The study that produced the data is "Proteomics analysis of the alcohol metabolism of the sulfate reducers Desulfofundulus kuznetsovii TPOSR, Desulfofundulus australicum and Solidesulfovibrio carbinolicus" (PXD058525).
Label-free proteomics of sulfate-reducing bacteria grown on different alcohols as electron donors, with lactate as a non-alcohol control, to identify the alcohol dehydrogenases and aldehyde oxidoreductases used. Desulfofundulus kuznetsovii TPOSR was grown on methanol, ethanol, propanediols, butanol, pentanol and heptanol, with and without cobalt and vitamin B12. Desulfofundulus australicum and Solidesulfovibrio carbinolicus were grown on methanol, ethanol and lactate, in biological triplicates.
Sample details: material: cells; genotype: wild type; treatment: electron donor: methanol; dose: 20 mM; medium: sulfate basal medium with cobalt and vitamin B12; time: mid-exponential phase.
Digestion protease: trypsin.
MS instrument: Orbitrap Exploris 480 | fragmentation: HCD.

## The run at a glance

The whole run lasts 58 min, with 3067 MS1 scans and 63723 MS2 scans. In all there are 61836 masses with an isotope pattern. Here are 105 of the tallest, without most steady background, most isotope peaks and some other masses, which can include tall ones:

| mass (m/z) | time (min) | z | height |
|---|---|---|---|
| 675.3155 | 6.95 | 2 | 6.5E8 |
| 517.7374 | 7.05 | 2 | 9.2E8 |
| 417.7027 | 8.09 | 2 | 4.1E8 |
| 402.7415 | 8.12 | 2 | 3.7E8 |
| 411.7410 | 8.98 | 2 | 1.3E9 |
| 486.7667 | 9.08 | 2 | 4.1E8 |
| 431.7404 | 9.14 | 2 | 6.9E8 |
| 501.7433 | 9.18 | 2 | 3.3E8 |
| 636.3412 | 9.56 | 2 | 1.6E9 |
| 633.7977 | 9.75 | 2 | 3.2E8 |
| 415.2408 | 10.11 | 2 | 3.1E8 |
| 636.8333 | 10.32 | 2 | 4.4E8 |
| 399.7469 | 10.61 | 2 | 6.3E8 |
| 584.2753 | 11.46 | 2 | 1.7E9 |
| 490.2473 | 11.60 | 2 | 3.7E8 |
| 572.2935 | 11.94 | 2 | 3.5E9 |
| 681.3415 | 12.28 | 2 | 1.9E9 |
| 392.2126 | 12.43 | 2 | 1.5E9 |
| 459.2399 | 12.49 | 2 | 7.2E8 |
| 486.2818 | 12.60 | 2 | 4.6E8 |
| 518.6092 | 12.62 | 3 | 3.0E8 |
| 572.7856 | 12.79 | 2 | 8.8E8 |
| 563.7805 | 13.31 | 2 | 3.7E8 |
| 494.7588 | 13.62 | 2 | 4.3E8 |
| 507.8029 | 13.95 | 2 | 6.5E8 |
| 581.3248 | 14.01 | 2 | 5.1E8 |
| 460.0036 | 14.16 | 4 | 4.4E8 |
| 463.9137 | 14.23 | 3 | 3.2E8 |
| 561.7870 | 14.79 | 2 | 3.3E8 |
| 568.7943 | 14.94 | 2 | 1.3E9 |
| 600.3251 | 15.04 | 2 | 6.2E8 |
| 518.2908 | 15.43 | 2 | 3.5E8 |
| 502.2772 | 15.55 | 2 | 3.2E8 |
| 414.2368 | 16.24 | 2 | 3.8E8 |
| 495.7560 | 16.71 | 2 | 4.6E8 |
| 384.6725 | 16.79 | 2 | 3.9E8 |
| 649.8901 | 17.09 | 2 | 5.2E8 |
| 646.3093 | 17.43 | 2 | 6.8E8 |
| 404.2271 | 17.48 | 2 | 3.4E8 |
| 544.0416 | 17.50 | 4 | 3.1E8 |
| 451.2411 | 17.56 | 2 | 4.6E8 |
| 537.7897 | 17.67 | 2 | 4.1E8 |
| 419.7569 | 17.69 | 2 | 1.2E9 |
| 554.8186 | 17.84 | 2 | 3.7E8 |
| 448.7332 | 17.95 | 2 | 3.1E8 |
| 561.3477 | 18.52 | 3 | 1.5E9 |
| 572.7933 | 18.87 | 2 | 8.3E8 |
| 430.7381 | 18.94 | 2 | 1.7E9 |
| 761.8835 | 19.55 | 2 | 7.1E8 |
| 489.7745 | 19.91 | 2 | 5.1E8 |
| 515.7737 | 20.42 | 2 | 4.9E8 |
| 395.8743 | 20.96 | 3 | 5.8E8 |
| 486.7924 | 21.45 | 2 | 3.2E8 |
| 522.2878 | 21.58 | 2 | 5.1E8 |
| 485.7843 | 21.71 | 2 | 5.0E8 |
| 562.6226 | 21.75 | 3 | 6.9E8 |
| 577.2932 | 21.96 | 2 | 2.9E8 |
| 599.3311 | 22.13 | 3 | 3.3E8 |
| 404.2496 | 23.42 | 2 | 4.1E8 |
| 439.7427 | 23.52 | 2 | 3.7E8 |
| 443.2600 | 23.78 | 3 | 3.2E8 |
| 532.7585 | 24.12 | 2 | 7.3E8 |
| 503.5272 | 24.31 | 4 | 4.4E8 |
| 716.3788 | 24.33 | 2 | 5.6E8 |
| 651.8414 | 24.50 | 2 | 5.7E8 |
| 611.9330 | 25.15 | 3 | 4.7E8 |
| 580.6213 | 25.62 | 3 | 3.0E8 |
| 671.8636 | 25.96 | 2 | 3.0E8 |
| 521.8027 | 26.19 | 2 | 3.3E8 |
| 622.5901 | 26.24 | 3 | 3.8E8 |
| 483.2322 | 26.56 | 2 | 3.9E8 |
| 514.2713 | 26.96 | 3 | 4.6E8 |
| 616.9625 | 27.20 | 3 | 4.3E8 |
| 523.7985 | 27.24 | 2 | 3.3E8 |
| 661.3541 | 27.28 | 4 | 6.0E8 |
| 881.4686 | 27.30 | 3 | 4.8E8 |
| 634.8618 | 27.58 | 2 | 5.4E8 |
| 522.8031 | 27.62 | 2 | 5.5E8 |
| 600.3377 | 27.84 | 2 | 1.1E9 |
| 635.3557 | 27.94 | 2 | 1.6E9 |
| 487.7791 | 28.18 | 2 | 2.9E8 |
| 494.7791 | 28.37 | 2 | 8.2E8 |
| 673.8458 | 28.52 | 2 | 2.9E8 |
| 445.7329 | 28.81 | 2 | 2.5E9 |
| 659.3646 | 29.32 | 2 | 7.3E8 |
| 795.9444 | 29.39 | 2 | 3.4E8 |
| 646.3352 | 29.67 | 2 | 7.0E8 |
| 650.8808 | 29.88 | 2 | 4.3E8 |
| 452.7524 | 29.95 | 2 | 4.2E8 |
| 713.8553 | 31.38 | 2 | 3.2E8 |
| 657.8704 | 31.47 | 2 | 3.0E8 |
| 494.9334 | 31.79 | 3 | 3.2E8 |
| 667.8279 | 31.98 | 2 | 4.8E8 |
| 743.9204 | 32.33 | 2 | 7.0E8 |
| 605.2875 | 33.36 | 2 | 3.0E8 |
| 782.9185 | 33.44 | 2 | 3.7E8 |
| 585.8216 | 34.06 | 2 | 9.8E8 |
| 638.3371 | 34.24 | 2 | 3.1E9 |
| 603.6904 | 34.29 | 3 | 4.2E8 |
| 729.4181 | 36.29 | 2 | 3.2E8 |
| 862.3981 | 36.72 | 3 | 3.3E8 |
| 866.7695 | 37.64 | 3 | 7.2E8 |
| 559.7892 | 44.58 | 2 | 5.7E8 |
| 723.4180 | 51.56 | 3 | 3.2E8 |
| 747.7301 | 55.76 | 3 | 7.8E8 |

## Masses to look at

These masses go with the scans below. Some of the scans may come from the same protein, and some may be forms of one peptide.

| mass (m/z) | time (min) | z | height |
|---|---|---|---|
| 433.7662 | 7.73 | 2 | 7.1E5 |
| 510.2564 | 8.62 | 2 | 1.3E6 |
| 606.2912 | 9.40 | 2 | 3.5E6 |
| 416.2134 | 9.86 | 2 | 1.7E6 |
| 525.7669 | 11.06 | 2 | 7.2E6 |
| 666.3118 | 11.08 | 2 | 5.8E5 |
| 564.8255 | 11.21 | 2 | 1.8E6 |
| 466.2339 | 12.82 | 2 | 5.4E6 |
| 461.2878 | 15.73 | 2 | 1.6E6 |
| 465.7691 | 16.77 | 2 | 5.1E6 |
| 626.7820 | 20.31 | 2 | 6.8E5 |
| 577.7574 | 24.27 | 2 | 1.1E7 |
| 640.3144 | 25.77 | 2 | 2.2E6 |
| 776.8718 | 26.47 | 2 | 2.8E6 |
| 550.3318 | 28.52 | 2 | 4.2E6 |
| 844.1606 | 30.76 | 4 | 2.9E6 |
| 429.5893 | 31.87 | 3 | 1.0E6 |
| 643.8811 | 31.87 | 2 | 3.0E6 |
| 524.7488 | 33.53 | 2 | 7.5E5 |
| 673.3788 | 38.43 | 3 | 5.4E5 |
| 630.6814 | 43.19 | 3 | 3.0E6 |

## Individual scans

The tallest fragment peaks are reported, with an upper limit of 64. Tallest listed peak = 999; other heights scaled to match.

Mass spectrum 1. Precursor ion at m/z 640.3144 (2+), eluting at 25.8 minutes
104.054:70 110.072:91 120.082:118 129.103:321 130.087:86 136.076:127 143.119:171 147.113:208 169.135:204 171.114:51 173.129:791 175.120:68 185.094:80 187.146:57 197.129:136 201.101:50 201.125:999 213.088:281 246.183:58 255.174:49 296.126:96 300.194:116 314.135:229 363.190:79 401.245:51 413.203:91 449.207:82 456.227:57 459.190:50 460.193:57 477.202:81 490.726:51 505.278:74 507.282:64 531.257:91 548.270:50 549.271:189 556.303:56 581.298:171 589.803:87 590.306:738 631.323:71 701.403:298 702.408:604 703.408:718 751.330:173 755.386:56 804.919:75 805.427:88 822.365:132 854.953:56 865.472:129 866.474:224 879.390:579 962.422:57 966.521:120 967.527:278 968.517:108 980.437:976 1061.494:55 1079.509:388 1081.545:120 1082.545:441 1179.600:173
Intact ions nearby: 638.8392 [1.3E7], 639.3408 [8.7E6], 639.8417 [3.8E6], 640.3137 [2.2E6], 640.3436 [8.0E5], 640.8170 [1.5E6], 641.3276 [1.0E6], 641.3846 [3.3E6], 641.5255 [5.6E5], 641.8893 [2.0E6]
Call: SLVTGASDWTDK (confidence 0.99)
Peak assignments:
104.054 70 unknown
110.072 91 unknown
120.082 118 unknown
129.103 321 y1-18
130.087 86 y1-17
136.076 127 unknown
143.119 171 unknown
147.113 208 y1
169.135 204 unknown
171.114 51 unknown
173.129 791 a2
175.120 68 unknown
185.094 80 unknown
187.146 57 unknown
197.129 136 unknown
201.101 50 unknown
201.125 999 b2
213.088 281 unknown
246.183 58 unknown
255.174 49 unknown
296.126 96 unknown
300.194 116 b3
314.135 229 unknown
363.190 79 y3
401.245 51 b4
413.203 91 unknown
449.207 82 unknown
456.227 57 unknown
459.190 50 unknown
460.193 57 unknown
477.202 81 unknown
490.726 51 y9(2+)
505.278 74 unknown
507.282 64 unknown
531.257 91 y4-18
548.270 50 unknown
549.271 189 y4
556.303 56 unknown
581.298 171 unknown
589.803 87 unknown
590.306 738 unknown
631.323 71 unknown
701.403 298 unknown
702.408 604 unknown
703.408 718 unknown
751.330 173 y6
755.386 56 unknown
804.919 75 unknown
805.427 88 unknown
822.365 132 y7
854.953 56 unknown
865.472 129 unknown
866.474 224 unknown
879.390 579 y8
962.422 57 y9-18
966.521 120 unknown
967.527 278 unknown
968.517 108 unknown
980.437 976 y9
1061.494 55 y10-18
1079.509 388 y10
1081.545 120 unknown
1082.545 441 unknown
1179.600 173 unknown

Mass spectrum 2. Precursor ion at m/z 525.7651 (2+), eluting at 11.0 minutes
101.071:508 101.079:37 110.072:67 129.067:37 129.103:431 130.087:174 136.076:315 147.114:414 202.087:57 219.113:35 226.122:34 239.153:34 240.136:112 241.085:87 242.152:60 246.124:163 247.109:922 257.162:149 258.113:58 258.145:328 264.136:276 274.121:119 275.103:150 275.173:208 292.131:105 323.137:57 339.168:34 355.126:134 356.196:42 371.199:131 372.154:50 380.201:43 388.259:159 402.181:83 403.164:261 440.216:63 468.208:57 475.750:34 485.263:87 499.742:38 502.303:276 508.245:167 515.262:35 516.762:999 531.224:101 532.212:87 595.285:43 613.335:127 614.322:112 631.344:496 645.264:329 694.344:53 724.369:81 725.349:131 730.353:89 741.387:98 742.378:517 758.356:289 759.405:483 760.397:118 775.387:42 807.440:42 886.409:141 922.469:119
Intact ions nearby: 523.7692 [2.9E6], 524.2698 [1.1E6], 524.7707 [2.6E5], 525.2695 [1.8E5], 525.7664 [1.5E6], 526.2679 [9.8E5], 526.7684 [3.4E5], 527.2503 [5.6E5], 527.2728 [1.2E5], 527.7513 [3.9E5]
Call: QYQENLQK (confidence 0.99)
Peak assignments:
101.071 508 a1
101.079 37 unknown
110.072 67 unknown
129.067 37 unknown
129.103 431 y1-18
130.087 174 y1-17
136.076 315 Y immonium
147.114 414 y1
202.087 57 unknown
219.113 35 unknown
226.122 34 unknown
239.153 34 unknown
240.136 112 unknown
241.085 87 unknown
242.152 60 internal LQ
246.124 163 unknown
247.109 922 unknown
257.162 149 y2-18
258.113 58 unknown
258.145 328 y2-17
264.136 276 a2
274.121 119 b2-18
275.103 150 b2-17
275.173 208 y2
292.131 105 b2
323.137 57 unknown
339.168 34 unknown
355.126 134 unknown
356.196 42 internal NLQ
371.199 131 y6-18(2+)
372.154 50 internal QEN
380.201 43 unknown
388.259 159 y3
402.181 83 b3-18
403.164 261 b3-17
440.216 63 unknown
468.208 57 unknown
475.750 34 unknown
485.263 87 unknown
499.742 38 unknown
502.303 276 y4
508.245 167 unknown
515.262 35 unknown
516.762 999 p-18(2+)
531.224 101 b4-18
532.212 87 b4-17
595.285 43 unknown
613.335 127 y5-18
614.322 112 y5-17
631.344 496 y5
645.264 329 b5-18
694.344 53 unknown
724.369 81 unknown
725.349 131 unknown
730.353 89 unknown
741.387 98 y6-18
742.378 517 y6-17
758.356 289 b6-18
759.405 483 y6
760.397 118 unknown
775.387 42 unknown
807.440 42 unknown
886.409 141 b7-18
922.469 119 y7

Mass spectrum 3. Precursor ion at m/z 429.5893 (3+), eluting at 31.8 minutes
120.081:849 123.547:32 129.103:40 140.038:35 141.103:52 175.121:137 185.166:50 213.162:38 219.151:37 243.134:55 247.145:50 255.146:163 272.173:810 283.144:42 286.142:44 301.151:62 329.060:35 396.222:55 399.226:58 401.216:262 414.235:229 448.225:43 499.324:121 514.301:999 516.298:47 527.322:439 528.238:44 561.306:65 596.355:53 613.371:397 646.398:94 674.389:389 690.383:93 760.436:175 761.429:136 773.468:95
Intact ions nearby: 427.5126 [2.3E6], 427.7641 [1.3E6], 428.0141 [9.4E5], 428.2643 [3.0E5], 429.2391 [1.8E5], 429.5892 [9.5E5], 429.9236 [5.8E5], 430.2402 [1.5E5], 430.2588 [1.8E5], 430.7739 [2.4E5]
Call: KGDLLFVIEPR (confidence 0.99)
Peak assignments:
120.081 849 F immonium
123.547 32 unknown
129.103 40 unknown
140.038 35 unknown
141.103 52 unknown
175.121 137 y1
185.166 50 internal VI-28
213.162 38 internal VI
219.151 37 internal FV-28
243.134 55 internal IE
247.145 50 internal FV
255.146 163 y2-17
272.173 810 y2
283.144 42 b3-18
286.142 44 internal GDL
301.151 62 b3
329.060 35 unknown
396.222 55 b4-18
399.226 58 internal GDLL
401.216 262 y3
414.235 229 b4
448.225 43 unknown
499.324 121 a5
514.301 999 y4
516.298 47 unknown
527.322 439 b5
528.238 44 unknown
561.306 65 unknown
596.355 53 unknown
613.371 397 y5
646.398 94 a6
674.389 389 b6
690.383 93 unknown
760.436 175 y6
761.429 136 unknown
773.468 95 b7

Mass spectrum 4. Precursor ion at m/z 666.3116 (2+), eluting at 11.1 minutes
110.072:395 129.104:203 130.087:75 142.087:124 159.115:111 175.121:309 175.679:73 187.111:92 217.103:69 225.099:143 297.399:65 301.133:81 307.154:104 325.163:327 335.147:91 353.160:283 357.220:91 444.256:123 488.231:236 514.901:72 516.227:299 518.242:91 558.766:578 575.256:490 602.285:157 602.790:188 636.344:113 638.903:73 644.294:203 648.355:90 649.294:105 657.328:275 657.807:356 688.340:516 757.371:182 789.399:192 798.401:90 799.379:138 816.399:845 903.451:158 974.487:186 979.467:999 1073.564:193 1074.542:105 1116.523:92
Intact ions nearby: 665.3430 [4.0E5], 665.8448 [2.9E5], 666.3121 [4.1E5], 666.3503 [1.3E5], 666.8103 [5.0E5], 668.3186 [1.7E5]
Call: GASHYQLGNNDR (confidence 0.99)
Peak assignments:
110.072 395 H immonium
129.104 203 unknown
130.087 75 unknown
142.087 124 unknown
159.115 111 unknown
175.121 309 y1
175.679 73 unknown
187.111 92 unknown
217.103 69 unknown
225.099 143 internal SH
297.399 65 unknown
301.133 81 internal HY
307.154 104 unknown
325.163 327 a4
335.147 91 b4-18
353.160 283 b4
357.220 91 unknown
444.256 123 unknown
488.231 236 a5
514.901 72 unknown
516.227 299 b5
518.242 91 y4
558.766 578 y9(2+)
575.256 490 y5
602.285 157 y10(2+)
602.790 188 y10(2+) isotope
636.344 113 unknown
638.903 73 unknown
644.294 203 b6
648.355 90 unknown
649.294 105 unknown
657.328 275 unknown
657.807 356 p-17(2+)
688.340 516 y6
757.371 182 b7
789.399 192 unknown
798.401 90 y7-18
799.379 138 y7-17
816.399 845 y7
903.451 158 unknown
974.487 186 unknown
979.467 999 y8
1073.564 193 unknown
1074.542 105 unknown
1116.523 92 y9

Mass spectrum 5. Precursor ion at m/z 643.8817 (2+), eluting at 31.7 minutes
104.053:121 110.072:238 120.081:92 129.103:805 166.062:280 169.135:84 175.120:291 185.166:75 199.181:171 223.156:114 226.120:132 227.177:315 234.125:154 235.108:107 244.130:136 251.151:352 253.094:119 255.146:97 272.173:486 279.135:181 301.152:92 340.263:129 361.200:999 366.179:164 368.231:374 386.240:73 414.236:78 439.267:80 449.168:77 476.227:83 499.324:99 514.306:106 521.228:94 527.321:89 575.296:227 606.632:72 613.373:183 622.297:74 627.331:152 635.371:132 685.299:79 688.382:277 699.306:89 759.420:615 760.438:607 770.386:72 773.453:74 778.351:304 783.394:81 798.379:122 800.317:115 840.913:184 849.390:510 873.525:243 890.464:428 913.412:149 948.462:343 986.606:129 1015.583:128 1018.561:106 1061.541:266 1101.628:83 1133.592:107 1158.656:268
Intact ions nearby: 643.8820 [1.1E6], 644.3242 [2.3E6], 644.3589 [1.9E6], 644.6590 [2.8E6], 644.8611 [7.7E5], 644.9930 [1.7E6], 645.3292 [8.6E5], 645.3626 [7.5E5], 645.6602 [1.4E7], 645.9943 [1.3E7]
The same neutral mass as scan 3, in a different charge state and at about the same time. Shared peaks include that scan's b4, b5, b7, y1, y2, y4, y5 and y6.
Call: KGDLLFVIEPR (confidence 0.99)
Peak assignments:
104.053 121 unknown
110.072 238 unknown
120.081 92 F immonium
129.103 805 unknown
166.062 280 unknown
169.135 84 unknown
175.120 291 y1
185.166 75 unknown
199.181 171 unknown
223.156 114 unknown
226.120 132 unknown
227.177 315 unknown
234.125 154 unknown
235.108 107 unknown
244.130 136 unknown
251.151 352 unknown
253.094 119 unknown
255.146 97 y2-17
272.173 486 y2
279.135 181 unknown
301.152 92 b3
340.263 129 unknown
361.200 999 unknown
366.179 164 unknown
368.231 374 unknown
386.240 73 a4
414.236 78 b4
439.267 80 unknown
449.168 77 unknown
476.227 83 unknown
499.324 99 a5
514.306 106 y4
521.228 94 unknown
527.321 89 b5
575.296 227 unknown
606.632 72 unknown
613.373 183 y5
622.297 74 unknown
627.331 152 unknown
635.371 132 p-17(2+)
685.299 79 unknown
688.382 277 unknown
699.306 89 unknown
759.420 615 unknown
760.438 607 y6
770.386 72 unknown
773.453 74 b7
778.351 304 unknown
783.394 81 unknown
798.379 122 unknown
800.317 115 unknown
840.913 184 unknown
849.390 510 unknown
873.525 243 y7
890.464 428 unknown
913.412 149 unknown
948.462 343 unknown
986.606 129 y8
1015.583 128 b9
1018.561 106 unknown
1061.541 266 unknown
1101.628 83 y9
1133.592 107 unknown
1158.656 268 y10
Likely also present: ILLVAGGWSSER/2 at m/z 644.36, with 227.177 (b2), 340.263 (b3), 778.351 (y7), 849.390 (y8), 948.462 (y9), 1061.541 (y10)

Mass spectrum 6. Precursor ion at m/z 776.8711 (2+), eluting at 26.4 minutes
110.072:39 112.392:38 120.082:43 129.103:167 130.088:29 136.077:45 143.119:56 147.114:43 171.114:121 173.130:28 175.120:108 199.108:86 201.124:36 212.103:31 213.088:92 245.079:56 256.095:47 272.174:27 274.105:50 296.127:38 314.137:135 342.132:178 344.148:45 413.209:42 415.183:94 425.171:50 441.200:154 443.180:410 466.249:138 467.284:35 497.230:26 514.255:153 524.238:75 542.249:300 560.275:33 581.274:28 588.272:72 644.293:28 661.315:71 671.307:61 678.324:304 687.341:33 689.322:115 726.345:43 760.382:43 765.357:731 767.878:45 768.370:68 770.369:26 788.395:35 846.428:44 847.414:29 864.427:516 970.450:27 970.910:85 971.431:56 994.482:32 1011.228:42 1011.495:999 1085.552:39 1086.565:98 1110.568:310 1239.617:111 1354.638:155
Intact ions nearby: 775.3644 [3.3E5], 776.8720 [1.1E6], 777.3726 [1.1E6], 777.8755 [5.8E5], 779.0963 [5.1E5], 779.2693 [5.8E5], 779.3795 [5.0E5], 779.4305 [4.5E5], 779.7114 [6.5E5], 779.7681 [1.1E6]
Call: TPDEVFVSPDYQR (confidence 0.99)
Peak assignments:
110.072 39 unknown
112.392 38 unknown
120.082 43 F immonium
129.103 167 unknown
130.088 29 unknown
136.077 45 Y immonium
143.119 56 unknown
147.114 43 unknown
171.114 121 a2
173.130 28 unknown
175.120 108 y1
199.108 86 b2
201.124 36 unknown
212.103 31 unknown
213.088 92 internal PD
245.079 56 internal DE
256.095 47 unknown
272.174 27 unknown
274.105 50 unknown
296.127 38 b3-18
314.137 135 b3
342.132 178 internal PDE
344.148 45 internal DEV
413.209 42 unknown
415.183 94 a4
425.171 50 b4-18
441.200 154 internal PDEV
443.180 410 b4
466.249 138 y3
467.284 35 unknown
497.230 26 unknown
514.255 153 a5
524.238 75 b5-18
542.249 300 b5
560.275 33 unknown
581.274 28 y4
588.272 72 internal PDEVF
644.293 28 unknown
661.315 71 unknown
671.307 61 b6-18
678.324 304 y5
687.341 33 internal PDEVFV
689.322 115 b6
726.345 43 y12(2+)
760.382 43 unknown
765.357 731 y6
767.878 45 p-18(2+)
768.370 68 p-17(2+)
770.369 26 b7-18
788.395 35 b7
846.428 44 y7-18
847.414 29 unknown
864.427 516 y7
970.450 27 unknown
970.910 85 unknown
971.431 56 unknown
994.482 32 y8-17
1011.228 42 unknown
1011.495 999 y8
1085.552 39 unknown
1086.565 98 unknown
1110.568 310 y9
1239.617 111 y10
1354.638 155 y11

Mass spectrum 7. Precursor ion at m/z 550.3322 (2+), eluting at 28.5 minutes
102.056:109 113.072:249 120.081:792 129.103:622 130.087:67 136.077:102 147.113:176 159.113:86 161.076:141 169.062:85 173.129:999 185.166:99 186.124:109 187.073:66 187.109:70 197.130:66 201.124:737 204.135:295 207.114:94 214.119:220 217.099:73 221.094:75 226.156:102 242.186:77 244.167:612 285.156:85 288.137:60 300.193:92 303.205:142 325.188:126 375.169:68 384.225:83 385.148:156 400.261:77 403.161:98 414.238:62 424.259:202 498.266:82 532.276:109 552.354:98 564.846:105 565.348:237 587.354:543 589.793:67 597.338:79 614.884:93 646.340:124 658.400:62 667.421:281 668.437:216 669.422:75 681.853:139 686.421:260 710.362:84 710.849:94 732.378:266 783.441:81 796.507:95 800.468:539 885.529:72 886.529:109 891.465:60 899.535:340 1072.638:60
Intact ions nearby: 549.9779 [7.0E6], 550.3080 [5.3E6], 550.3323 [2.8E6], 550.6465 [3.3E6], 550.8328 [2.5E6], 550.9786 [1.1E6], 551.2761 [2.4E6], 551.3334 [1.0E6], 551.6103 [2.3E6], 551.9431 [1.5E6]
Call: SLVNVGNLVGK (confidence 0.99)
Peak assignments:
102.056 109 unknown
113.072 249 unknown
120.081 792 unknown
129.103 622 y1-18
130.087 67 y1-17
136.077 102 unknown
147.113 176 y1
159.113 86 unknown
161.076 141 unknown
169.062 85 unknown
173.129 999 a2
185.166 99 unknown
186.124 109 y2-18
187.073 66 unknown
187.109 70 y2-17
197.130 66 unknown
201.124 737 b2
204.135 295 y2
207.114 94 unknown
214.119 220 unknown
217.099 73 unknown
221.094 75 unknown
226.156 102 unknown
242.186 77 unknown
244.167 612 unknown
285.156 85 internal GNL
288.137 60 unknown
300.193 92 b3
303.205 142 y3
325.188 126 unknown
375.169 68 unknown
384.225 83 internal VGNL
385.148 156 unknown
400.261 77 unknown
403.161 98 unknown
414.238 62 b4
424.259 202 unknown
498.266 82 unknown
532.276 109 unknown
552.354 98 unknown
564.846 105 unknown
565.348 237 unknown
587.354 543 y6
589.793 67 unknown
597.338 79 unknown
614.884 93 unknown
646.340 124 unknown
658.400 62 unknown
667.421 281 unknown
668.437 216 unknown
669.422 75 unknown
681.853 139 unknown
686.421 260 y7
710.362 84 unknown
710.849 94 unknown
732.378 266 unknown
783.441 81 y8-17
796.507 95 unknown
800.468 539 y8
885.529 72 unknown
886.529 109 unknown
891.465 60 unknown
899.535 340 y9
1072.638 60 unknown

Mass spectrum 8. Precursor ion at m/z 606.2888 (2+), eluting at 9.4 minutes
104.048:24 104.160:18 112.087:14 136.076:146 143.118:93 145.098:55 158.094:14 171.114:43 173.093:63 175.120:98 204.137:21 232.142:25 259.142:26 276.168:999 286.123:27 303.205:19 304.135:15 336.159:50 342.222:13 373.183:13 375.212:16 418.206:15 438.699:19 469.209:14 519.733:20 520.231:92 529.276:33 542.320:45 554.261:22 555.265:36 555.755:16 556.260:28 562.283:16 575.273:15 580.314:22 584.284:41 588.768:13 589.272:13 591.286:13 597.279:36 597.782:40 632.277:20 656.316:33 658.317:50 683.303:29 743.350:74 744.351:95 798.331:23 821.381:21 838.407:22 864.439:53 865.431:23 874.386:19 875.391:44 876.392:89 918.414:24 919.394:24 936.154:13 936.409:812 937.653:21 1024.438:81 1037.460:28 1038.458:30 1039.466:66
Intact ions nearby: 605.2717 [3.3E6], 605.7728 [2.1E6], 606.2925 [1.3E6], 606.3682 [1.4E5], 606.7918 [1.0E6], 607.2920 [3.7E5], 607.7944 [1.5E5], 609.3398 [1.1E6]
Call: AVSRDEYDTR (confidence 0.99)
Peak assignments:
104.048 24 unknown
104.160 18 unknown
112.087 14 R-17 immonium
136.076 146 Y immonium
143.118 93 a2
145.098 55 unknown
158.094 14 y1-17
171.114 43 b2
173.093 63 unknown
175.120 98 y1
204.137 21 unknown
232.142 25 unknown
259.142 26 y2-17
276.168 999 y2
286.123 27 unknown
303.205 19 unknown
304.135 15 unknown
336.159 50 unknown
342.222 13 unknown
373.183 13 y3-18
375.212 16 unknown
418.206 15 unknown
438.699 19 unknown
469.209 14 y7-17(2+)
519.733 20 unknown
520.231 92 unknown
529.276 33 b5
542.320 45 unknown
554.261 22 y4
555.265 36 unknown
555.755 16 unknown
556.260 28 unknown
562.283 16 unknown
575.273 15 unknown
580.314 22 unknown
584.284 41 unknown
588.768 13 unknown
589.272 13 unknown
591.286 13 unknown
597.279 36 p-18(2+)
597.782 40 p-17(2+)
632.277 20 unknown
656.316 33 unknown
658.317 50 b6
683.303 29 y5
743.350 74 unknown
744.351 95 unknown
798.331 23 y6
821.381 21 b7
838.407 22 unknown
864.439 53 unknown
865.431 23 unknown
874.386 19 unknown
875.391 44 unknown
876.392 89 unknown
918.414 24 unknown
919.394 24 unknown
936.154 13 unknown
936.409 812 b8
937.653 21 unknown
1024.438 81 y8-17
1037.460 28 b9
1038.458 30 b9 isotope
1039.466 66 unknown
Likely also present: TAYMSTHQDR/2 at m/z 605.27, with 173.093 (b2), 336.159 (b3), 418.206 (y3), 555.265 (y4), 656.316 (y5), 743.350 (y6), 874.386 (y7)

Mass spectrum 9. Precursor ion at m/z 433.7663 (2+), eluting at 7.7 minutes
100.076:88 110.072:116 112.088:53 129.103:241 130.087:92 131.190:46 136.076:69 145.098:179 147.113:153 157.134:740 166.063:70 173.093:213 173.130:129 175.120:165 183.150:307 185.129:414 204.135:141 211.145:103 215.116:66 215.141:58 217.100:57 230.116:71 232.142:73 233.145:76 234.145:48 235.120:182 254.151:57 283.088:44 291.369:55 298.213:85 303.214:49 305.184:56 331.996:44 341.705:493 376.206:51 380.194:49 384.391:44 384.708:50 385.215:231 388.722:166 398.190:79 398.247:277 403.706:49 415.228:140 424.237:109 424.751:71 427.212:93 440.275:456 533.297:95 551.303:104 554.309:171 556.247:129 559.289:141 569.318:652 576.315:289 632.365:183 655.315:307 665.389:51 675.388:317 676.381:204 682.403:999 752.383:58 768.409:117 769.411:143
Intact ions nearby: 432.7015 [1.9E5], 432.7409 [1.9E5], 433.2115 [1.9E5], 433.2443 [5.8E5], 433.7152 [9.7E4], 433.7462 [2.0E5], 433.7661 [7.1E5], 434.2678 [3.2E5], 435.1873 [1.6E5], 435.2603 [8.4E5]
Call: ALLEHRK (confidence 0.95)
Peak assignments:
100.076 88 unknown
110.072 116 H immonium
112.088 53 R-17 immonium
129.103 241 y1-18
130.087 92 y1-17
131.190 46 unknown
136.076 69 unknown
145.098 179 unknown
147.113 153 y1
157.134 740 a2
166.063 70 unknown
173.093 213 unknown
173.130 129 unknown
175.120 165 unknown
183.150 307 unknown
185.129 414 b2
204.135 141 unknown
211.145 103 unknown
215.116 66 unknown
215.141 58 unknown
217.100 57 unknown
230.116 71 unknown
232.142 73 unknown
233.145 76 unknown
234.145 48 unknown
235.120 182 unknown
254.151 57 unknown
283.088 44 unknown
291.369 55 unknown
298.213 85 b3
303.214 49 y2
305.184 56 unknown
331.996 44 unknown
341.705 493 y5(2+)
376.206 51 unknown
380.194 49 internal LEH
384.391 44 unknown
384.708 50 unknown
385.215 231 unknown
388.722 166 unknown
398.190 79 unknown
398.247 277 y6(2+)
403.706 49 unknown
415.228 140 unknown
424.237 109 unknown
424.751 71 unknown
427.212 93 unknown
440.275 456 y3
533.297 95 unknown
551.303 104 y4-18
554.309 171 unknown
556.247 129 unknown
559.289 141 unknown
569.318 652 y4
576.315 289 unknown
632.365 183 unknown
655.315 307 unknown
665.389 51 unknown
675.388 317 unknown
676.381 204 unknown
682.403 999 y5
752.383 58 unknown
768.409 117 unknown
769.411 143 unknown

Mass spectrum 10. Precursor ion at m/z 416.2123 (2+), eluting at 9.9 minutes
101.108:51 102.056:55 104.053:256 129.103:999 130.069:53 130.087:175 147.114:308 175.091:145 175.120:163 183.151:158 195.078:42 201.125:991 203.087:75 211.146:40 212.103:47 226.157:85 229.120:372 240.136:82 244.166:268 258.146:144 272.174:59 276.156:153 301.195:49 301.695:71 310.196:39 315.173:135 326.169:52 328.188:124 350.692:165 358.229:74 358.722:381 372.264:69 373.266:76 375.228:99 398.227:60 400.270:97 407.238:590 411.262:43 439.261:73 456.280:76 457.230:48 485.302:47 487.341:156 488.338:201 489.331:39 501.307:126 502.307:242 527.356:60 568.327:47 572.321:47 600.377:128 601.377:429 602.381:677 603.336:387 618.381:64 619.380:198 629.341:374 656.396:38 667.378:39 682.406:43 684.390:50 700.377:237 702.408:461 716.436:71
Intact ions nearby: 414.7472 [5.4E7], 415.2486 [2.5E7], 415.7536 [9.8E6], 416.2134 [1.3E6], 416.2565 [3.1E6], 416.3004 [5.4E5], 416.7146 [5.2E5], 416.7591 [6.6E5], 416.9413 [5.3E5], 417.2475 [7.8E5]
Call: MAGGDKPR (confidence 0.99)
Peak assignments:
101.108 51 K immonium
102.056 55 unknown
104.053 256 M immonium
129.103 999 unknown
130.069 53 unknown
130.087 175 unknown
147.114 308 unknown
175.091 145 a2
175.120 163 y1
183.151 158 unknown
195.078 42 unknown
201.125 991 unknown
203.087 75 b2
211.146 40 unknown
212.103 47 unknown
226.157 85 unknown
229.120 372 unknown
240.136 82 unknown
244.166 268 unknown
258.146 144 unknown
272.174 59 y2
276.156 153 unknown
301.195 49 unknown
301.695 71 unknown
310.196 39 unknown
315.173 135 y6(2+)
326.169 52 unknown
328.188 124 unknown
350.692 165 y7(2+)
358.229 74 unknown
358.722 381 unknown
372.264 69 unknown
373.266 76 unknown
375.228 99 unknown
398.227 60 unknown
400.270 97 y3
407.238 590 unknown
411.262 43 unknown
439.261 73 unknown
456.280 76 unknown
457.230 48 unknown
485.302 47 unknown
487.341 156 unknown
488.338 201 unknown
489.331 39 unknown
501.307 126 unknown
502.307 242 unknown
527.356 60 unknown
568.327 47 unknown
572.321 47 y5
600.377 128 unknown
601.377 429 unknown
602.381 677 unknown
603.336 387 unknown
618.381 64 unknown
619.380 198 unknown
629.341 374 y6
656.396 38 unknown
667.378 39 unknown
682.406 43 unknown
684.390 50 unknown
700.377 237 y7
702.408 461 unknown
716.436 71 unknown

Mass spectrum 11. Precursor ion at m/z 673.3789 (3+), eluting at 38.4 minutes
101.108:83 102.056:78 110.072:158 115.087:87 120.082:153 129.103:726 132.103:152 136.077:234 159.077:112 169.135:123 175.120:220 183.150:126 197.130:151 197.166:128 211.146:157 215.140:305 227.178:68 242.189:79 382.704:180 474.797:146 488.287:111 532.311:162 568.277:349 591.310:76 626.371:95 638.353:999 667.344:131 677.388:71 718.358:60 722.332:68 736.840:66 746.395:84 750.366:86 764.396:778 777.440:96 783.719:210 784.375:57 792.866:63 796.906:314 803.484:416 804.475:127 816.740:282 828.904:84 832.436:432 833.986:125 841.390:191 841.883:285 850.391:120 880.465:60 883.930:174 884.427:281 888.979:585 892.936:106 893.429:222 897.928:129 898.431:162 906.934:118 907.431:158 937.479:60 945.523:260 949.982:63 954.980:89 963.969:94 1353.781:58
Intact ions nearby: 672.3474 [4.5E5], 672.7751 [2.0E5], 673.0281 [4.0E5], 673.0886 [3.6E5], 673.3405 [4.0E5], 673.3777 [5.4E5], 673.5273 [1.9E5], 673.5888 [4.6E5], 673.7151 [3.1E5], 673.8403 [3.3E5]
Call: KLLATTDPDDLFLMLRR (confidence 0.99)
Peak assignments:
101.108 83 a1
102.056 78 unknown
110.072 158 unknown
115.087 87 unknown
120.082 153 F immonium
129.103 726 unknown
132.103 152 unknown
136.077 234 unknown
159.077 112 unknown
169.135 123 b3-18(2+)
175.120 220 y1
183.150 126 unknown
197.130 151 unknown
197.166 128 unknown
211.146 157 unknown
215.140 305 unknown
227.178 68 unknown
242.189 79 b2
382.704 180 unknown
474.797 146 y7(2+)
488.287 111 unknown
532.311 162 y8(2+)
568.277 349 unknown
591.310 76 unknown
626.371 95 unknown
638.353 999 y10(2+)
667.344 131 unknown
677.388 71 unknown
718.358 60 unknown
722.332 68 unknown
736.840 66 unknown
746.395 84 y12(2+)
750.366 86 unknown
764.396 778 unknown
777.440 96 unknown
783.719 210 unknown
784.375 57 unknown
792.866 63 unknown
796.906 314 y13(2+)
803.484 416 unknown
804.475 127 unknown
816.740 282 unknown
828.904 84 unknown
832.436 432 y14(2+)
833.986 125 unknown
841.390 191 unknown
841.883 285 unknown
850.391 120 unknown
880.465 60 y15-17(2+)
883.930 174 unknown
884.427 281 unknown
888.979 585 y15(2+)
892.936 106 unknown
893.429 222 unknown
897.928 129 unknown
898.431 162 unknown
906.934 118 unknown
907.431 158 unknown
937.479 60 unknown
945.523 260 y16(2+)
949.982 63 unknown
954.980 89 unknown
963.969 94 unknown
1353.781 58 unknown

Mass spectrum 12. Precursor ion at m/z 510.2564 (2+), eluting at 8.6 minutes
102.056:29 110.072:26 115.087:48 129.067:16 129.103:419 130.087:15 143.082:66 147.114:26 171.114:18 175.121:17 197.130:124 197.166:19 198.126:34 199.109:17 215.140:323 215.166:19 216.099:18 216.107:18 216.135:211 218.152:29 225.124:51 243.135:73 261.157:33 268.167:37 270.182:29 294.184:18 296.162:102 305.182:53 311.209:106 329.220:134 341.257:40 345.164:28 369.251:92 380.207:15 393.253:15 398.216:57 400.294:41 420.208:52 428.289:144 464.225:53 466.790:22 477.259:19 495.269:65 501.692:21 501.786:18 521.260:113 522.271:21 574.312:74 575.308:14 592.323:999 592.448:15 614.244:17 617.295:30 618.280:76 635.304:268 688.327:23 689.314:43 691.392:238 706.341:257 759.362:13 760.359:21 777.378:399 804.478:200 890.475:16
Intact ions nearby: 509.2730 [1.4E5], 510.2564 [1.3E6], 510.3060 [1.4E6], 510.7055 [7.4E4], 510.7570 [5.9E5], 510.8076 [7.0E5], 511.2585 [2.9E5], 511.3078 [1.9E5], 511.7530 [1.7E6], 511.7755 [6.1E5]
Call: ELAANTDSAK (confidence 0.99)
Peak assignments:
102.056 29 a1
110.072 26 unknown
115.087 48 unknown
129.067 16 unknown
129.103 419 y1-18
130.087 15 y1-17
143.082 66 unknown
147.114 26 y1
171.114 18 unknown
175.121 17 unknown
197.130 124 unknown
197.166 19 unknown
198.126 34 unknown
199.109 17 unknown
215.140 323 a2
215.166 19 unknown
216.099 18 unknown
216.107 18 unknown
216.135 211 unknown
218.152 29 y2
225.124 51 b2-18
243.135 73 b2
261.157 33 unknown
268.167 37 unknown
270.182 29 unknown
294.184 18 unknown
296.162 102 b3-18
305.182 53 y3
311.209 106 unknown
329.220 134 unknown
341.257 40 unknown
345.164 28 y7-17(2+)
369.251 92 unknown
380.207 15 unknown
393.253 15 unknown
398.216 57 unknown
400.294 41 unknown
420.208 52 y4
428.289 144 unknown
464.225 53 unknown
466.790 22 unknown
477.259 19 unknown
495.269 65 unknown
501.692 21 unknown
501.786 18 unknown
521.260 113 y5
522.271 21 unknown
574.312 74 unknown
575.308 14 unknown
592.323 999 unknown
592.448 15 unknown
614.244 17 unknown
617.295 30 y6-18
618.280 76 y6-17
635.304 268 y6
688.327 23 y7-18
689.314 43 y7-17
691.392 238 unknown
706.341 257 y7
759.362 13 y8-18
760.359 21 y8-17
777.378 399 y8
804.478 200 unknown
890.475 16 unknown
Likely also present: SKLVPPHGGK/2 at m/z 510.31, with 216.135 (b2), 261.157 (y3), 329.220 (b3), 398.216 (y4), 428.289 (b4), 495.269 (y5), 592.323 (y6), 691.392 (y7), 804.478 (y8)

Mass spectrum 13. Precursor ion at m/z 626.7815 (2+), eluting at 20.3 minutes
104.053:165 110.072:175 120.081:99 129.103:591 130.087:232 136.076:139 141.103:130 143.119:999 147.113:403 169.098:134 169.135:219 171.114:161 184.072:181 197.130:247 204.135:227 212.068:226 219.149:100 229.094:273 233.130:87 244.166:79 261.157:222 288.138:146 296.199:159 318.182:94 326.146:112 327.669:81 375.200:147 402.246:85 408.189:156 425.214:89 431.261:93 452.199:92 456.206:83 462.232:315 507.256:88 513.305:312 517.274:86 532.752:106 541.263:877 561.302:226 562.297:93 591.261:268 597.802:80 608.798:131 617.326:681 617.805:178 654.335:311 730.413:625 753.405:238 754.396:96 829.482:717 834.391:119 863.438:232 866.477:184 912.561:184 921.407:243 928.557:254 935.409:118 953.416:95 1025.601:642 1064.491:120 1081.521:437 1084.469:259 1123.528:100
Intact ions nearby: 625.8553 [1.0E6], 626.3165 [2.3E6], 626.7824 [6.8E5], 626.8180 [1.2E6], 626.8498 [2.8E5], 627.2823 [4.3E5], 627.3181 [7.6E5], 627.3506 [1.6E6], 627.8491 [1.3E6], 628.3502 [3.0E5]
Call: APYSENWEEK (confidence 0.70)
Peak assignments:
104.053 165 unknown
110.072 175 unknown
120.081 99 unknown
129.103 591 y1-18
130.087 232 y1-17
136.076 139 Y immonium
141.103 130 a2
143.119 999 unknown
147.113 403 y1
169.098 134 b2
169.135 219 unknown
171.114 161 unknown
184.072 181 unknown
197.130 247 unknown
204.135 227 unknown
212.068 226 unknown
219.149 100 unknown
229.094 273 unknown
233.130 87 unknown
244.166 79 unknown
261.157 222 unknown
288.138 146 unknown
296.199 159 unknown
318.182 94 unknown
326.146 112 unknown
327.669 81 unknown
375.200 147 unknown
402.246 85 unknown
408.189 156 unknown
425.214 89 unknown
431.261 93 unknown
452.199 92 y7-18(2+)
456.206 83 unknown
462.232 315 unknown
507.256 88 unknown
513.305 312 unknown
517.274 86 unknown
532.752 106 unknown
541.263 877 unknown
561.302 226 unknown
562.297 93 unknown
591.261 268 y9(2+)
597.802 80 unknown
608.798 131 unknown
617.326 681 unknown
617.805 178 unknown
654.335 311 unknown
730.413 625 unknown
753.405 238 unknown
754.396 96 unknown
829.482 717 unknown
834.391 119 unknown
863.438 232 unknown
866.477 184 unknown
912.561 184 unknown
921.407 243 y7
928.557 254 unknown
935.409 118 unknown
953.416 95 unknown
1025.601 642 unknown
1064.491 120 unknown
1081.521 437 unknown
1084.469 259 y8
1123.528 100 unknown

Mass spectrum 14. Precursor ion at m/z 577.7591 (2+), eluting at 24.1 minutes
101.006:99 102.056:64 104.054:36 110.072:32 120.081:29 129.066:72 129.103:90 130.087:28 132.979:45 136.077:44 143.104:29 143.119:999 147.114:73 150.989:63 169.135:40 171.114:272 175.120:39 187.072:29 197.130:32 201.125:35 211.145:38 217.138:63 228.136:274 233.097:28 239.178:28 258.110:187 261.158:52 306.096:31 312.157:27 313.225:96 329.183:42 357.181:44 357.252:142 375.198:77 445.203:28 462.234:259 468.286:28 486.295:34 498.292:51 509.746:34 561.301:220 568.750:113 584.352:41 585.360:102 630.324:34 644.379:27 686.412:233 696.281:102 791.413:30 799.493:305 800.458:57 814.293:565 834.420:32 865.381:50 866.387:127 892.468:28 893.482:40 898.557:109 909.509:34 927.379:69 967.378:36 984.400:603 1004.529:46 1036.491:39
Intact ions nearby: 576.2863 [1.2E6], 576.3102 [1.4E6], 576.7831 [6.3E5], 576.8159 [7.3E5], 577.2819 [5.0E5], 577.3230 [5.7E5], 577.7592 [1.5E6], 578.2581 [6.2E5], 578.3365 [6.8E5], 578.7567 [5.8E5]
Call: unidentified
Some peaks fit a peptide that may have been co-isolated: AGEVITVEPIK/2 at m/z 578.34, with 129.066 (b2), 147.114 (y1), 258.110 (b3), 357.252 (y3), 486.295 (y4), 585.360 (y5), 686.412 (y6), 799.493 (y7), 898.557 (y8)

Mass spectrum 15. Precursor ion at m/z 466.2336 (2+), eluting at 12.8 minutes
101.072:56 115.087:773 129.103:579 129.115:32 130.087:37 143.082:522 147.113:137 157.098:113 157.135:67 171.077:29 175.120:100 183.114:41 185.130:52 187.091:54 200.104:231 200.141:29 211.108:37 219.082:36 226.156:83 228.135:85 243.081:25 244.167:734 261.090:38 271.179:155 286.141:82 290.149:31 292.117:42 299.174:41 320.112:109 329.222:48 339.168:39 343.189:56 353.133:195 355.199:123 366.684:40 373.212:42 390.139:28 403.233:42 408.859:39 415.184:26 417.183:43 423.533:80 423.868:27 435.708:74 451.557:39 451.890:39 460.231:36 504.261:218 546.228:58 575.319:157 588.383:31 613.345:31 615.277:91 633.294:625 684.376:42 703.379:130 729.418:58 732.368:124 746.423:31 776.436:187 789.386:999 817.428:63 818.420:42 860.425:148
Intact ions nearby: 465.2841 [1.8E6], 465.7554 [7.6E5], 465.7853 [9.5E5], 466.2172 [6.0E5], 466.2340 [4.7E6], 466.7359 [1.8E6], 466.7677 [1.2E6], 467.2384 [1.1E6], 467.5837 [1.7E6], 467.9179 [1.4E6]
Call: AAGVEMEPK (confidence 0.99)
Peak assignments:
101.072 56 unknown
115.087 773 a2
129.103 579 y1-18
129.115 32 unknown
130.087 37 y1-17
143.082 522 b2
147.113 137 y1
157.098 113 internal GV
157.135 67 unknown
171.077 29 unknown
175.120 100 unknown
183.114 41 unknown
185.130 52 unknown
187.091 54 unknown
200.104 231 b3
200.141 29 unknown
211.108 37 unknown
219.082 36 unknown
226.156 83 y2-18
228.135 85 internal AGV
243.081 25 internal EM-18
244.167 734 y2
261.090 38 internal EM
271.179 155 a4
286.141 82 internal GVE
290.149 31 unknown
292.117 42 unknown
299.174 41 b4
320.112 109 unknown
329.222 48 unknown
339.168 39 unknown
343.189 56 unknown
353.133 195 unknown
355.199 123 y3-18
366.684 40 y6(2+)
373.212 42 y3
390.139 28 unknown
403.233 42 unknown
408.859 39 unknown
415.184 26 unknown
417.183 43 internal GVEM
423.533 80 unknown
423.868 27 unknown
435.708 74 unknown
451.557 39 unknown
451.890 39 unknown
460.231 36 unknown
504.261 218 unknown
546.228 58 unknown
575.319 157 unknown
588.383 31 unknown
613.345 31 unknown
615.277 91 y5-18
633.294 625 y5
684.376 42 unknown
703.379 130 unknown
729.418 58 unknown
732.368 124 y6
746.423 31 unknown
776.436 187 unknown
789.386 999 y7
817.428 63 unknown
818.420 42 unknown
860.425 148 y8

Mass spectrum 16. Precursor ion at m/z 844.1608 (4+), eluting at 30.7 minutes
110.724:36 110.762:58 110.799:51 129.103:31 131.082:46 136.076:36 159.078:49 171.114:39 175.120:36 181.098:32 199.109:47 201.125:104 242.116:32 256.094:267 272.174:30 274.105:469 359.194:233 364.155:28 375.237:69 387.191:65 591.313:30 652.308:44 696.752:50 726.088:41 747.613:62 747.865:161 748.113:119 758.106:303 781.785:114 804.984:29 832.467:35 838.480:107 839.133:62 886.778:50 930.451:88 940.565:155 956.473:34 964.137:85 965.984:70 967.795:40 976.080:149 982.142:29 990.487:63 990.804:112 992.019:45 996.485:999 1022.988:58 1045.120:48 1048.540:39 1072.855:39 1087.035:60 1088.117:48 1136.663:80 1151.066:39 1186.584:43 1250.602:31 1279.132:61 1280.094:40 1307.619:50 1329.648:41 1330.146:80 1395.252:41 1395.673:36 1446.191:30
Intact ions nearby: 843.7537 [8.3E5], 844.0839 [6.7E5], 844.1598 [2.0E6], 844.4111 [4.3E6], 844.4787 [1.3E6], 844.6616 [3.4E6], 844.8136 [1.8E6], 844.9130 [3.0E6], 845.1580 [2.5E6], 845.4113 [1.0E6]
Call: not identified

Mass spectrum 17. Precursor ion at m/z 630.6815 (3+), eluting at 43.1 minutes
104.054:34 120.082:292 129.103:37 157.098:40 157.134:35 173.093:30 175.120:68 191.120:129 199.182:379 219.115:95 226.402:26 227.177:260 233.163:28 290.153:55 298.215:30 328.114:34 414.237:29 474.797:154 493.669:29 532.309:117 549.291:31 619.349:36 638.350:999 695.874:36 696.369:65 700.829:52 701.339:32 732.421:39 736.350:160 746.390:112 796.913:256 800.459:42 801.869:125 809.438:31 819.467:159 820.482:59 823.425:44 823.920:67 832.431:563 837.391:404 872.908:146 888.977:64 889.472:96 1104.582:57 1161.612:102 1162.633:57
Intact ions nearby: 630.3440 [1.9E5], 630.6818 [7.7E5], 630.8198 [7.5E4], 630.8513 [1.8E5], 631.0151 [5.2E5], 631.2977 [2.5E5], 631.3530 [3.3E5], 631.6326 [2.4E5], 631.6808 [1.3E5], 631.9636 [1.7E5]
Against scan 11, the neutral mass is about 128.09 Da lighter. The peaks in common include scan 11's y1, y7(2+), y8(2+), y10(2+), y12(2+), y13(2+), y14(2+) and y15(2+).
Call: LLATTDPDDLFLMLRR (confidence 0.99)
Peak assignments:
104.054 34 M immonium
120.082 292 F immonium
129.103 37 unknown
157.098 40 unknown
157.134 35 unknown
173.093 30 internal AT
175.120 68 y1
191.120 129 unknown
199.182 379 a2
219.115 95 unknown
226.402 26 unknown
227.177 260 b2
233.163 28 unknown
290.153 55 unknown
298.215 30 b3
328.114 34 internal DPD
414.237 29 unknown
474.797 154 y7(2+)
493.669 29 unknown
532.309 117 y8(2+)
549.291 31 unknown
619.349 36 unknown
638.350 999 y10(2+)
695.874 36 unknown
696.369 65 unknown
700.829 52 unknown
701.339 32 unknown
732.421 39 unknown
736.350 160 unknown
746.390 112 y12(2+)
796.913 256 y13(2+)
800.459 42 unknown
801.869 125 unknown
809.438 31 unknown
819.467 159 unknown
820.482 59 unknown
823.425 44 y14-18(2+)
823.920 67 y14-17(2+)
832.431 563 y14(2+)
837.391 404 unknown
872.908 146 unknown
888.977 64 y15(2+)
889.472 96 y15(2+) isotope
1104.582 57 unknown
1161.612 102 y9-17
1162.633 57 unknown

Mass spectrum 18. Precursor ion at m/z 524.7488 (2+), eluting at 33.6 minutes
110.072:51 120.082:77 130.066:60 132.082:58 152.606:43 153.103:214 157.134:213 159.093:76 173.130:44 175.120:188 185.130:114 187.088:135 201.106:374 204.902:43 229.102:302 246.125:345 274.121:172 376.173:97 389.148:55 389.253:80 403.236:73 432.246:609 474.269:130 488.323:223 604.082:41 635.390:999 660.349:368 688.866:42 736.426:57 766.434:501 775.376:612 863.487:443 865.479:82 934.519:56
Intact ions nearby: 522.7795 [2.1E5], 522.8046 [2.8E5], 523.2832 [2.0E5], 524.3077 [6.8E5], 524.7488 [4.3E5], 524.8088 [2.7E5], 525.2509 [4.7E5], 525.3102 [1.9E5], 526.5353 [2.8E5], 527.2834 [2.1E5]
Call: SWDWALDR (confidence 0.99)
Peak assignments:
110.072 51 unknown
120.082 77 unknown
130.066 60 unknown
132.082 58 unknown
152.606 43 unknown
153.103 214 unknown
157.134 213 unknown
159.093 76 W immonium
173.130 44 unknown
175.120 188 y1
185.130 114 unknown
187.088 135 unknown
201.106 374 unknown
204.902 43 unknown
229.102 302 unknown
246.125 345 a2
274.121 172 b2
376.173 97 unknown
389.148 55 b3
389.253 80 unknown
403.236 73 y3
432.246 609 unknown
474.269 130 y4
488.323 223 unknown
604.082 41 unknown
635.390 999 unknown
660.349 368 y5
688.866 42 unknown
736.426 57 unknown
766.434 501 unknown
775.376 612 y6
863.487 443 unknown
865.479 82 unknown
934.519 56 unknown
Likely also present: LAPMFVTLR/2 at m/z 524.31, with 185.130 (b2), 389.253 (y3), 488.323 (y4), 635.390 (y5), 766.434 (y6), 863.487 (y7), 934.519 (y8)

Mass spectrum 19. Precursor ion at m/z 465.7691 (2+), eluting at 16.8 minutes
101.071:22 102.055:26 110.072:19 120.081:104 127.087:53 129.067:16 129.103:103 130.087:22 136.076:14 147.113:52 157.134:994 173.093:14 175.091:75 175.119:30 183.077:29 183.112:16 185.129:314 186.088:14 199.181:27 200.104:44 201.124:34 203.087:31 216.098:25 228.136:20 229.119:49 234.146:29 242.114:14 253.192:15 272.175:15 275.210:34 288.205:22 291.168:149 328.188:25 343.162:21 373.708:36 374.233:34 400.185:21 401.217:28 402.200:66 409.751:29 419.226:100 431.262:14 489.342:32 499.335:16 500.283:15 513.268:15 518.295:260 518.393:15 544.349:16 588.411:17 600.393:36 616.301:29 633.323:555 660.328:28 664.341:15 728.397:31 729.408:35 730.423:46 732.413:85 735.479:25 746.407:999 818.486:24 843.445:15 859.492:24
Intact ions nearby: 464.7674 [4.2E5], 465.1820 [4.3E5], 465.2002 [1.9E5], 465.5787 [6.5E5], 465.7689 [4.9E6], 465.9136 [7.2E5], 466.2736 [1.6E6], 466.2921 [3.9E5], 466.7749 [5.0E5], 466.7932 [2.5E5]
Call: AIIDVQGSK (confidence 0.99)
Peak assignments:
101.071 22 Q immonium
102.055 26 unknown
110.072 19 unknown
120.081 104 unknown
127.087 53 unknown
129.067 16 unknown
129.103 103 y1-18
130.087 22 y1-17
136.076 14 unknown
147.113 52 y1
157.134 994 a2
173.093 14 unknown
175.091 75 unknown
175.119 30 unknown
183.077 29 unknown
183.112 16 unknown
185.129 314 b2
186.088 14 internal QG
199.181 27 unknown
200.104 44 unknown
201.124 34 internal ID-28
203.087 31 unknown
216.098 25 unknown
228.136 20 internal VQ
229.119 49 internal ID
234.146 29 y2
242.114 14 unknown
253.192 15 unknown
272.175 15 unknown
275.210 34 unknown
288.205 22 unknown
291.168 149 y3
328.188 25 internal IDV
343.162 21 internal DVQ
373.708 36 y7(2+)
374.233 34 unknown
400.185 21 internal DVQG
401.217 28 y4-18
402.200 66 y4-17
409.751 29 unknown
419.226 100 y4
431.262 14 unknown
489.342 32 unknown
499.335 16 unknown
500.283 15 y5-18
513.268 15 unknown
518.295 260 y5
518.393 15 unknown
544.349 16 unknown
588.411 17 unknown
600.393 36 unknown
616.301 29 y6-17
633.323 555 y6
660.328 28 unknown
664.341 15 unknown
728.397 31 y7-18
729.408 35 unknown
730.423 46 unknown
732.413 85 unknown
735.479 25 unknown
746.407 999 y7
818.486 24 unknown
843.445 15 unknown
859.492 24 y8

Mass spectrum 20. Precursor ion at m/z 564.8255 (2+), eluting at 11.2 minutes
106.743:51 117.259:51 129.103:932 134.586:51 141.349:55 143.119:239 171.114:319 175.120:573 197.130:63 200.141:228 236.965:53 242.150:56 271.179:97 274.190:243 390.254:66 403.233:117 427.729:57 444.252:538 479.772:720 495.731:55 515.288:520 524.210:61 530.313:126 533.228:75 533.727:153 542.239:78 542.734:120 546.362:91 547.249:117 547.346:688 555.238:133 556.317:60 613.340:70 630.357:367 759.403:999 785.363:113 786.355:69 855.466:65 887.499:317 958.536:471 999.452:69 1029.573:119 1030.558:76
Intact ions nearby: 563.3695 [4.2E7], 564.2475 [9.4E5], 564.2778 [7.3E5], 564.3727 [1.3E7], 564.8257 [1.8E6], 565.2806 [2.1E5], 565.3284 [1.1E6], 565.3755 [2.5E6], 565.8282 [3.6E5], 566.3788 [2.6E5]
Call: VAAKENIEVR (confidence 0.99)
Peak assignments:
106.743 51 unknown
117.259 51 unknown
129.103 932 unknown
134.586 51 unknown
141.349 55 unknown
143.119 239 a2
171.114 319 b2
175.120 573 y1
197.130 63 unknown
200.141 228 internal AK
236.965 53 unknown
242.150 56 b3
271.179 97 internal AAK
274.190 243 y2
390.254 66 unknown
403.233 117 y3
427.729 57 unknown
444.252 538 y7(2+)
479.772 720 y8(2+)
495.731 55 unknown
515.288 520 y9(2+)
524.210 61 unknown
530.313 126 unknown
533.228 75 unknown
533.727 153 unknown
542.239 78 unknown
542.734 120 unknown
546.362 91 unknown
547.249 117 unknown
547.346 688 unknown
555.238 133 unknown
556.317 60 p-17(2+)
613.340 70 b6
630.357 367 y5
759.403 999 y6
785.363 113 unknown
786.355 69 unknown
855.466 65 b8
887.499 317 y7
958.536 471 y8
999.452 69 unknown
1029.573 119 y9
1030.558 76 unknown

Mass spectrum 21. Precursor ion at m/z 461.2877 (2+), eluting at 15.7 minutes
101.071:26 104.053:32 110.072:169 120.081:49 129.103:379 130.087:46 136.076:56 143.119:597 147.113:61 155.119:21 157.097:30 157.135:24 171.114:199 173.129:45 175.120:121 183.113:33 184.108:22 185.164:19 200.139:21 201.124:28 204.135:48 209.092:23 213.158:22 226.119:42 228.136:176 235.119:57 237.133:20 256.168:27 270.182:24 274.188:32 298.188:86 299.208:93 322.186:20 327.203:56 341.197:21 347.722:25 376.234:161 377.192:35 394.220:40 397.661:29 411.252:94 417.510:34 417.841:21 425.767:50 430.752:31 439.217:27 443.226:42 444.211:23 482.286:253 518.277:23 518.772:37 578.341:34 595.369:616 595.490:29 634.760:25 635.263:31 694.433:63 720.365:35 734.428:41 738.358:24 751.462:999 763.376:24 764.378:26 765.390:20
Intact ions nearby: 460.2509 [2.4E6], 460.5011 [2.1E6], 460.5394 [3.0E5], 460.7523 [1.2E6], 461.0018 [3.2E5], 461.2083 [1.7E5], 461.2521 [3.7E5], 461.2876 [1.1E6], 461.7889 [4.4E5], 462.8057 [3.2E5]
Call: AVGVLAHVR (confidence 0.99)
Peak assignments:
101.071 26 unknown
104.053 32 unknown
110.072 169 H immonium
120.081 49 unknown
129.103 379 internal VG-28
130.087 46 unknown
136.076 56 unknown
143.119 597 a2
147.113 61 unknown
155.119 21 unknown
157.097 30 internal VG
157.135 24 unknown
171.114 199 b2
173.129 45 unknown
175.120 121 y1
183.113 33 unknown
184.108 22 unknown
185.164 19 unknown
200.139 21 a3
201.124 28 unknown
204.135 48 unknown
209.092 23 unknown
213.158 22 unknown
226.119 42 unknown
228.136 176 b3
235.119 57 unknown
237.133 20 internal HV
256.168 27 internal VGV
270.182 24 internal GVL
274.188 32 y2
298.188 86 y5(2+)
299.208 93 a4
322.186 20 internal LAH
327.203 56 b4
341.197 21 unknown
347.722 25 y6(2+)
376.234 161 y7(2+)
377.192 35 unknown
394.220 40 y3-17
397.661 29 unknown
411.252 94 y3
417.510 34 unknown
417.841 21 unknown
425.767 50 y8(2+)
430.752 31 unknown
439.217 27 unknown
443.226 42 unknown
444.211 23 unknown
482.286 253 y4
518.277 23 unknown
518.772 37 unknown
578.341 34 y5-17
595.369 616 y5
595.490 29 unknown
634.760 25 unknown
635.263 31 unknown
694.433 63 y6
720.365 35 unknown
734.428 41 y7-17
738.358 24 unknown
751.462 999 y7
763.376 24 unknown
764.378 26 unknown
765.390 20 unknown

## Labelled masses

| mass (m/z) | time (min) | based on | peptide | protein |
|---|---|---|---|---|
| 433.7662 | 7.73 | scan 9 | ALLEHRK | Efflux transporter periplasmic adaptor subunit (A0A4P6HUB8) |
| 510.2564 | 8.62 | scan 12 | ELAANTDSAK | Efflux transporter periplasmic adaptor subunit (A0A4P6HUB8) |
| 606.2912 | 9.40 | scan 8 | AVSRDEYDTR | Efflux transporter periplasmic adaptor subunit (A0A4P6HUB8) |
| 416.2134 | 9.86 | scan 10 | MAGGDKPR | Efflux transporter periplasmic adaptor subunit (A0A4P6HUB8) |
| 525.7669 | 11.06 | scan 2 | QYQENLQK | Efflux transporter periplasmic adaptor subunit (A0A4P6HUB8) |
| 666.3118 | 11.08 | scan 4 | GASHYQLGNNDR | 4Fe-4S Mo/W bis-MGD-type domain-containing protein (A0A4P6I0W8) |
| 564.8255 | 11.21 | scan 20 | VAAKENIEVR | Efflux transporter periplasmic adaptor subunit (A0A4P6HUB8) |
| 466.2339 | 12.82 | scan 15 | AAGVEMEPK | casB |
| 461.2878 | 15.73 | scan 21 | AVGVLAHVR | casB |
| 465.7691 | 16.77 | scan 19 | AIIDVQGSK | Efflux transporter periplasmic adaptor subunit (A0A4P6HUB8) |
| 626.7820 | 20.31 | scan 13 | APYSENWEEK (uncertain) | 4Fe-4S Mo/W bis-MGD-type domain-containing protein (A0A4P6I0W8), if the peptide is right |
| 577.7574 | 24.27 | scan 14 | unlabelled | - |
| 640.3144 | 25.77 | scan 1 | SLVTGASDWTDK | casB |
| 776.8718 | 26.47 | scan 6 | TPDEVFVSPDYQR | casB |
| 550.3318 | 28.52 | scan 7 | SLVNVGNLVGK | Efflux transporter periplasmic adaptor subunit (A0A4P6HUB8) |
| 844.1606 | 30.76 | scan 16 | unlabelled | - |
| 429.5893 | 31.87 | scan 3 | KGDLLFVIEPR | Efflux transporter periplasmic adaptor subunit (A0A4P6HUB8) |
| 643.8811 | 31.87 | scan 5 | KGDLLFVIEPR | Efflux transporter periplasmic adaptor subunit (A0A4P6HUB8) |
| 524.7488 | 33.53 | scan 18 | SWDWALDR | 4Fe-4S Mo/W bis-MGD-type domain-containing protein (A0A4P6I0W8) |
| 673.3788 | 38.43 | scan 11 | KLLATTDPDDLFLMLRR | casB |
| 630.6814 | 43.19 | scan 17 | LLATTDPDDLFLMLRR | casB |

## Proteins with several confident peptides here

- Scans 1, 6, 11, 15, 17 and 21: 6 peptides of Type I-E CRISPR-associated protein Cse2/CasB (casB, A0A4V0YQM2, Solidesulfovibrio carbinolicus). These scans cover residues 103-115, 123-131, 139-147, 176-192 and 205-216 of its 233 residues.
- Scans 2, 3, 5, 7, 8, 9, 10, 12, 19 and 20: 9 peptides of Efflux transporter periplasmic adaptor subunit (C3Y92_18230, A0A4P6HUB8, Solidesulfovibrio carbinolicus). These scans cover residues 69-78, 98-116, 146-155, 161-170, 196-206, 240-247, 304-310 and 319-327 of its 399 residues.
- Scans 4 and 18: 2 peptides of 4Fe-4S Mo/W bis-MGD-type domain-containing protein (C3Y92_09255, A0A4P6I0W8, Solidesulfovibrio carbinolicus). These scans cover residues 91-102 and 121-128 of its 191 residues. Scan 13 may belong here too.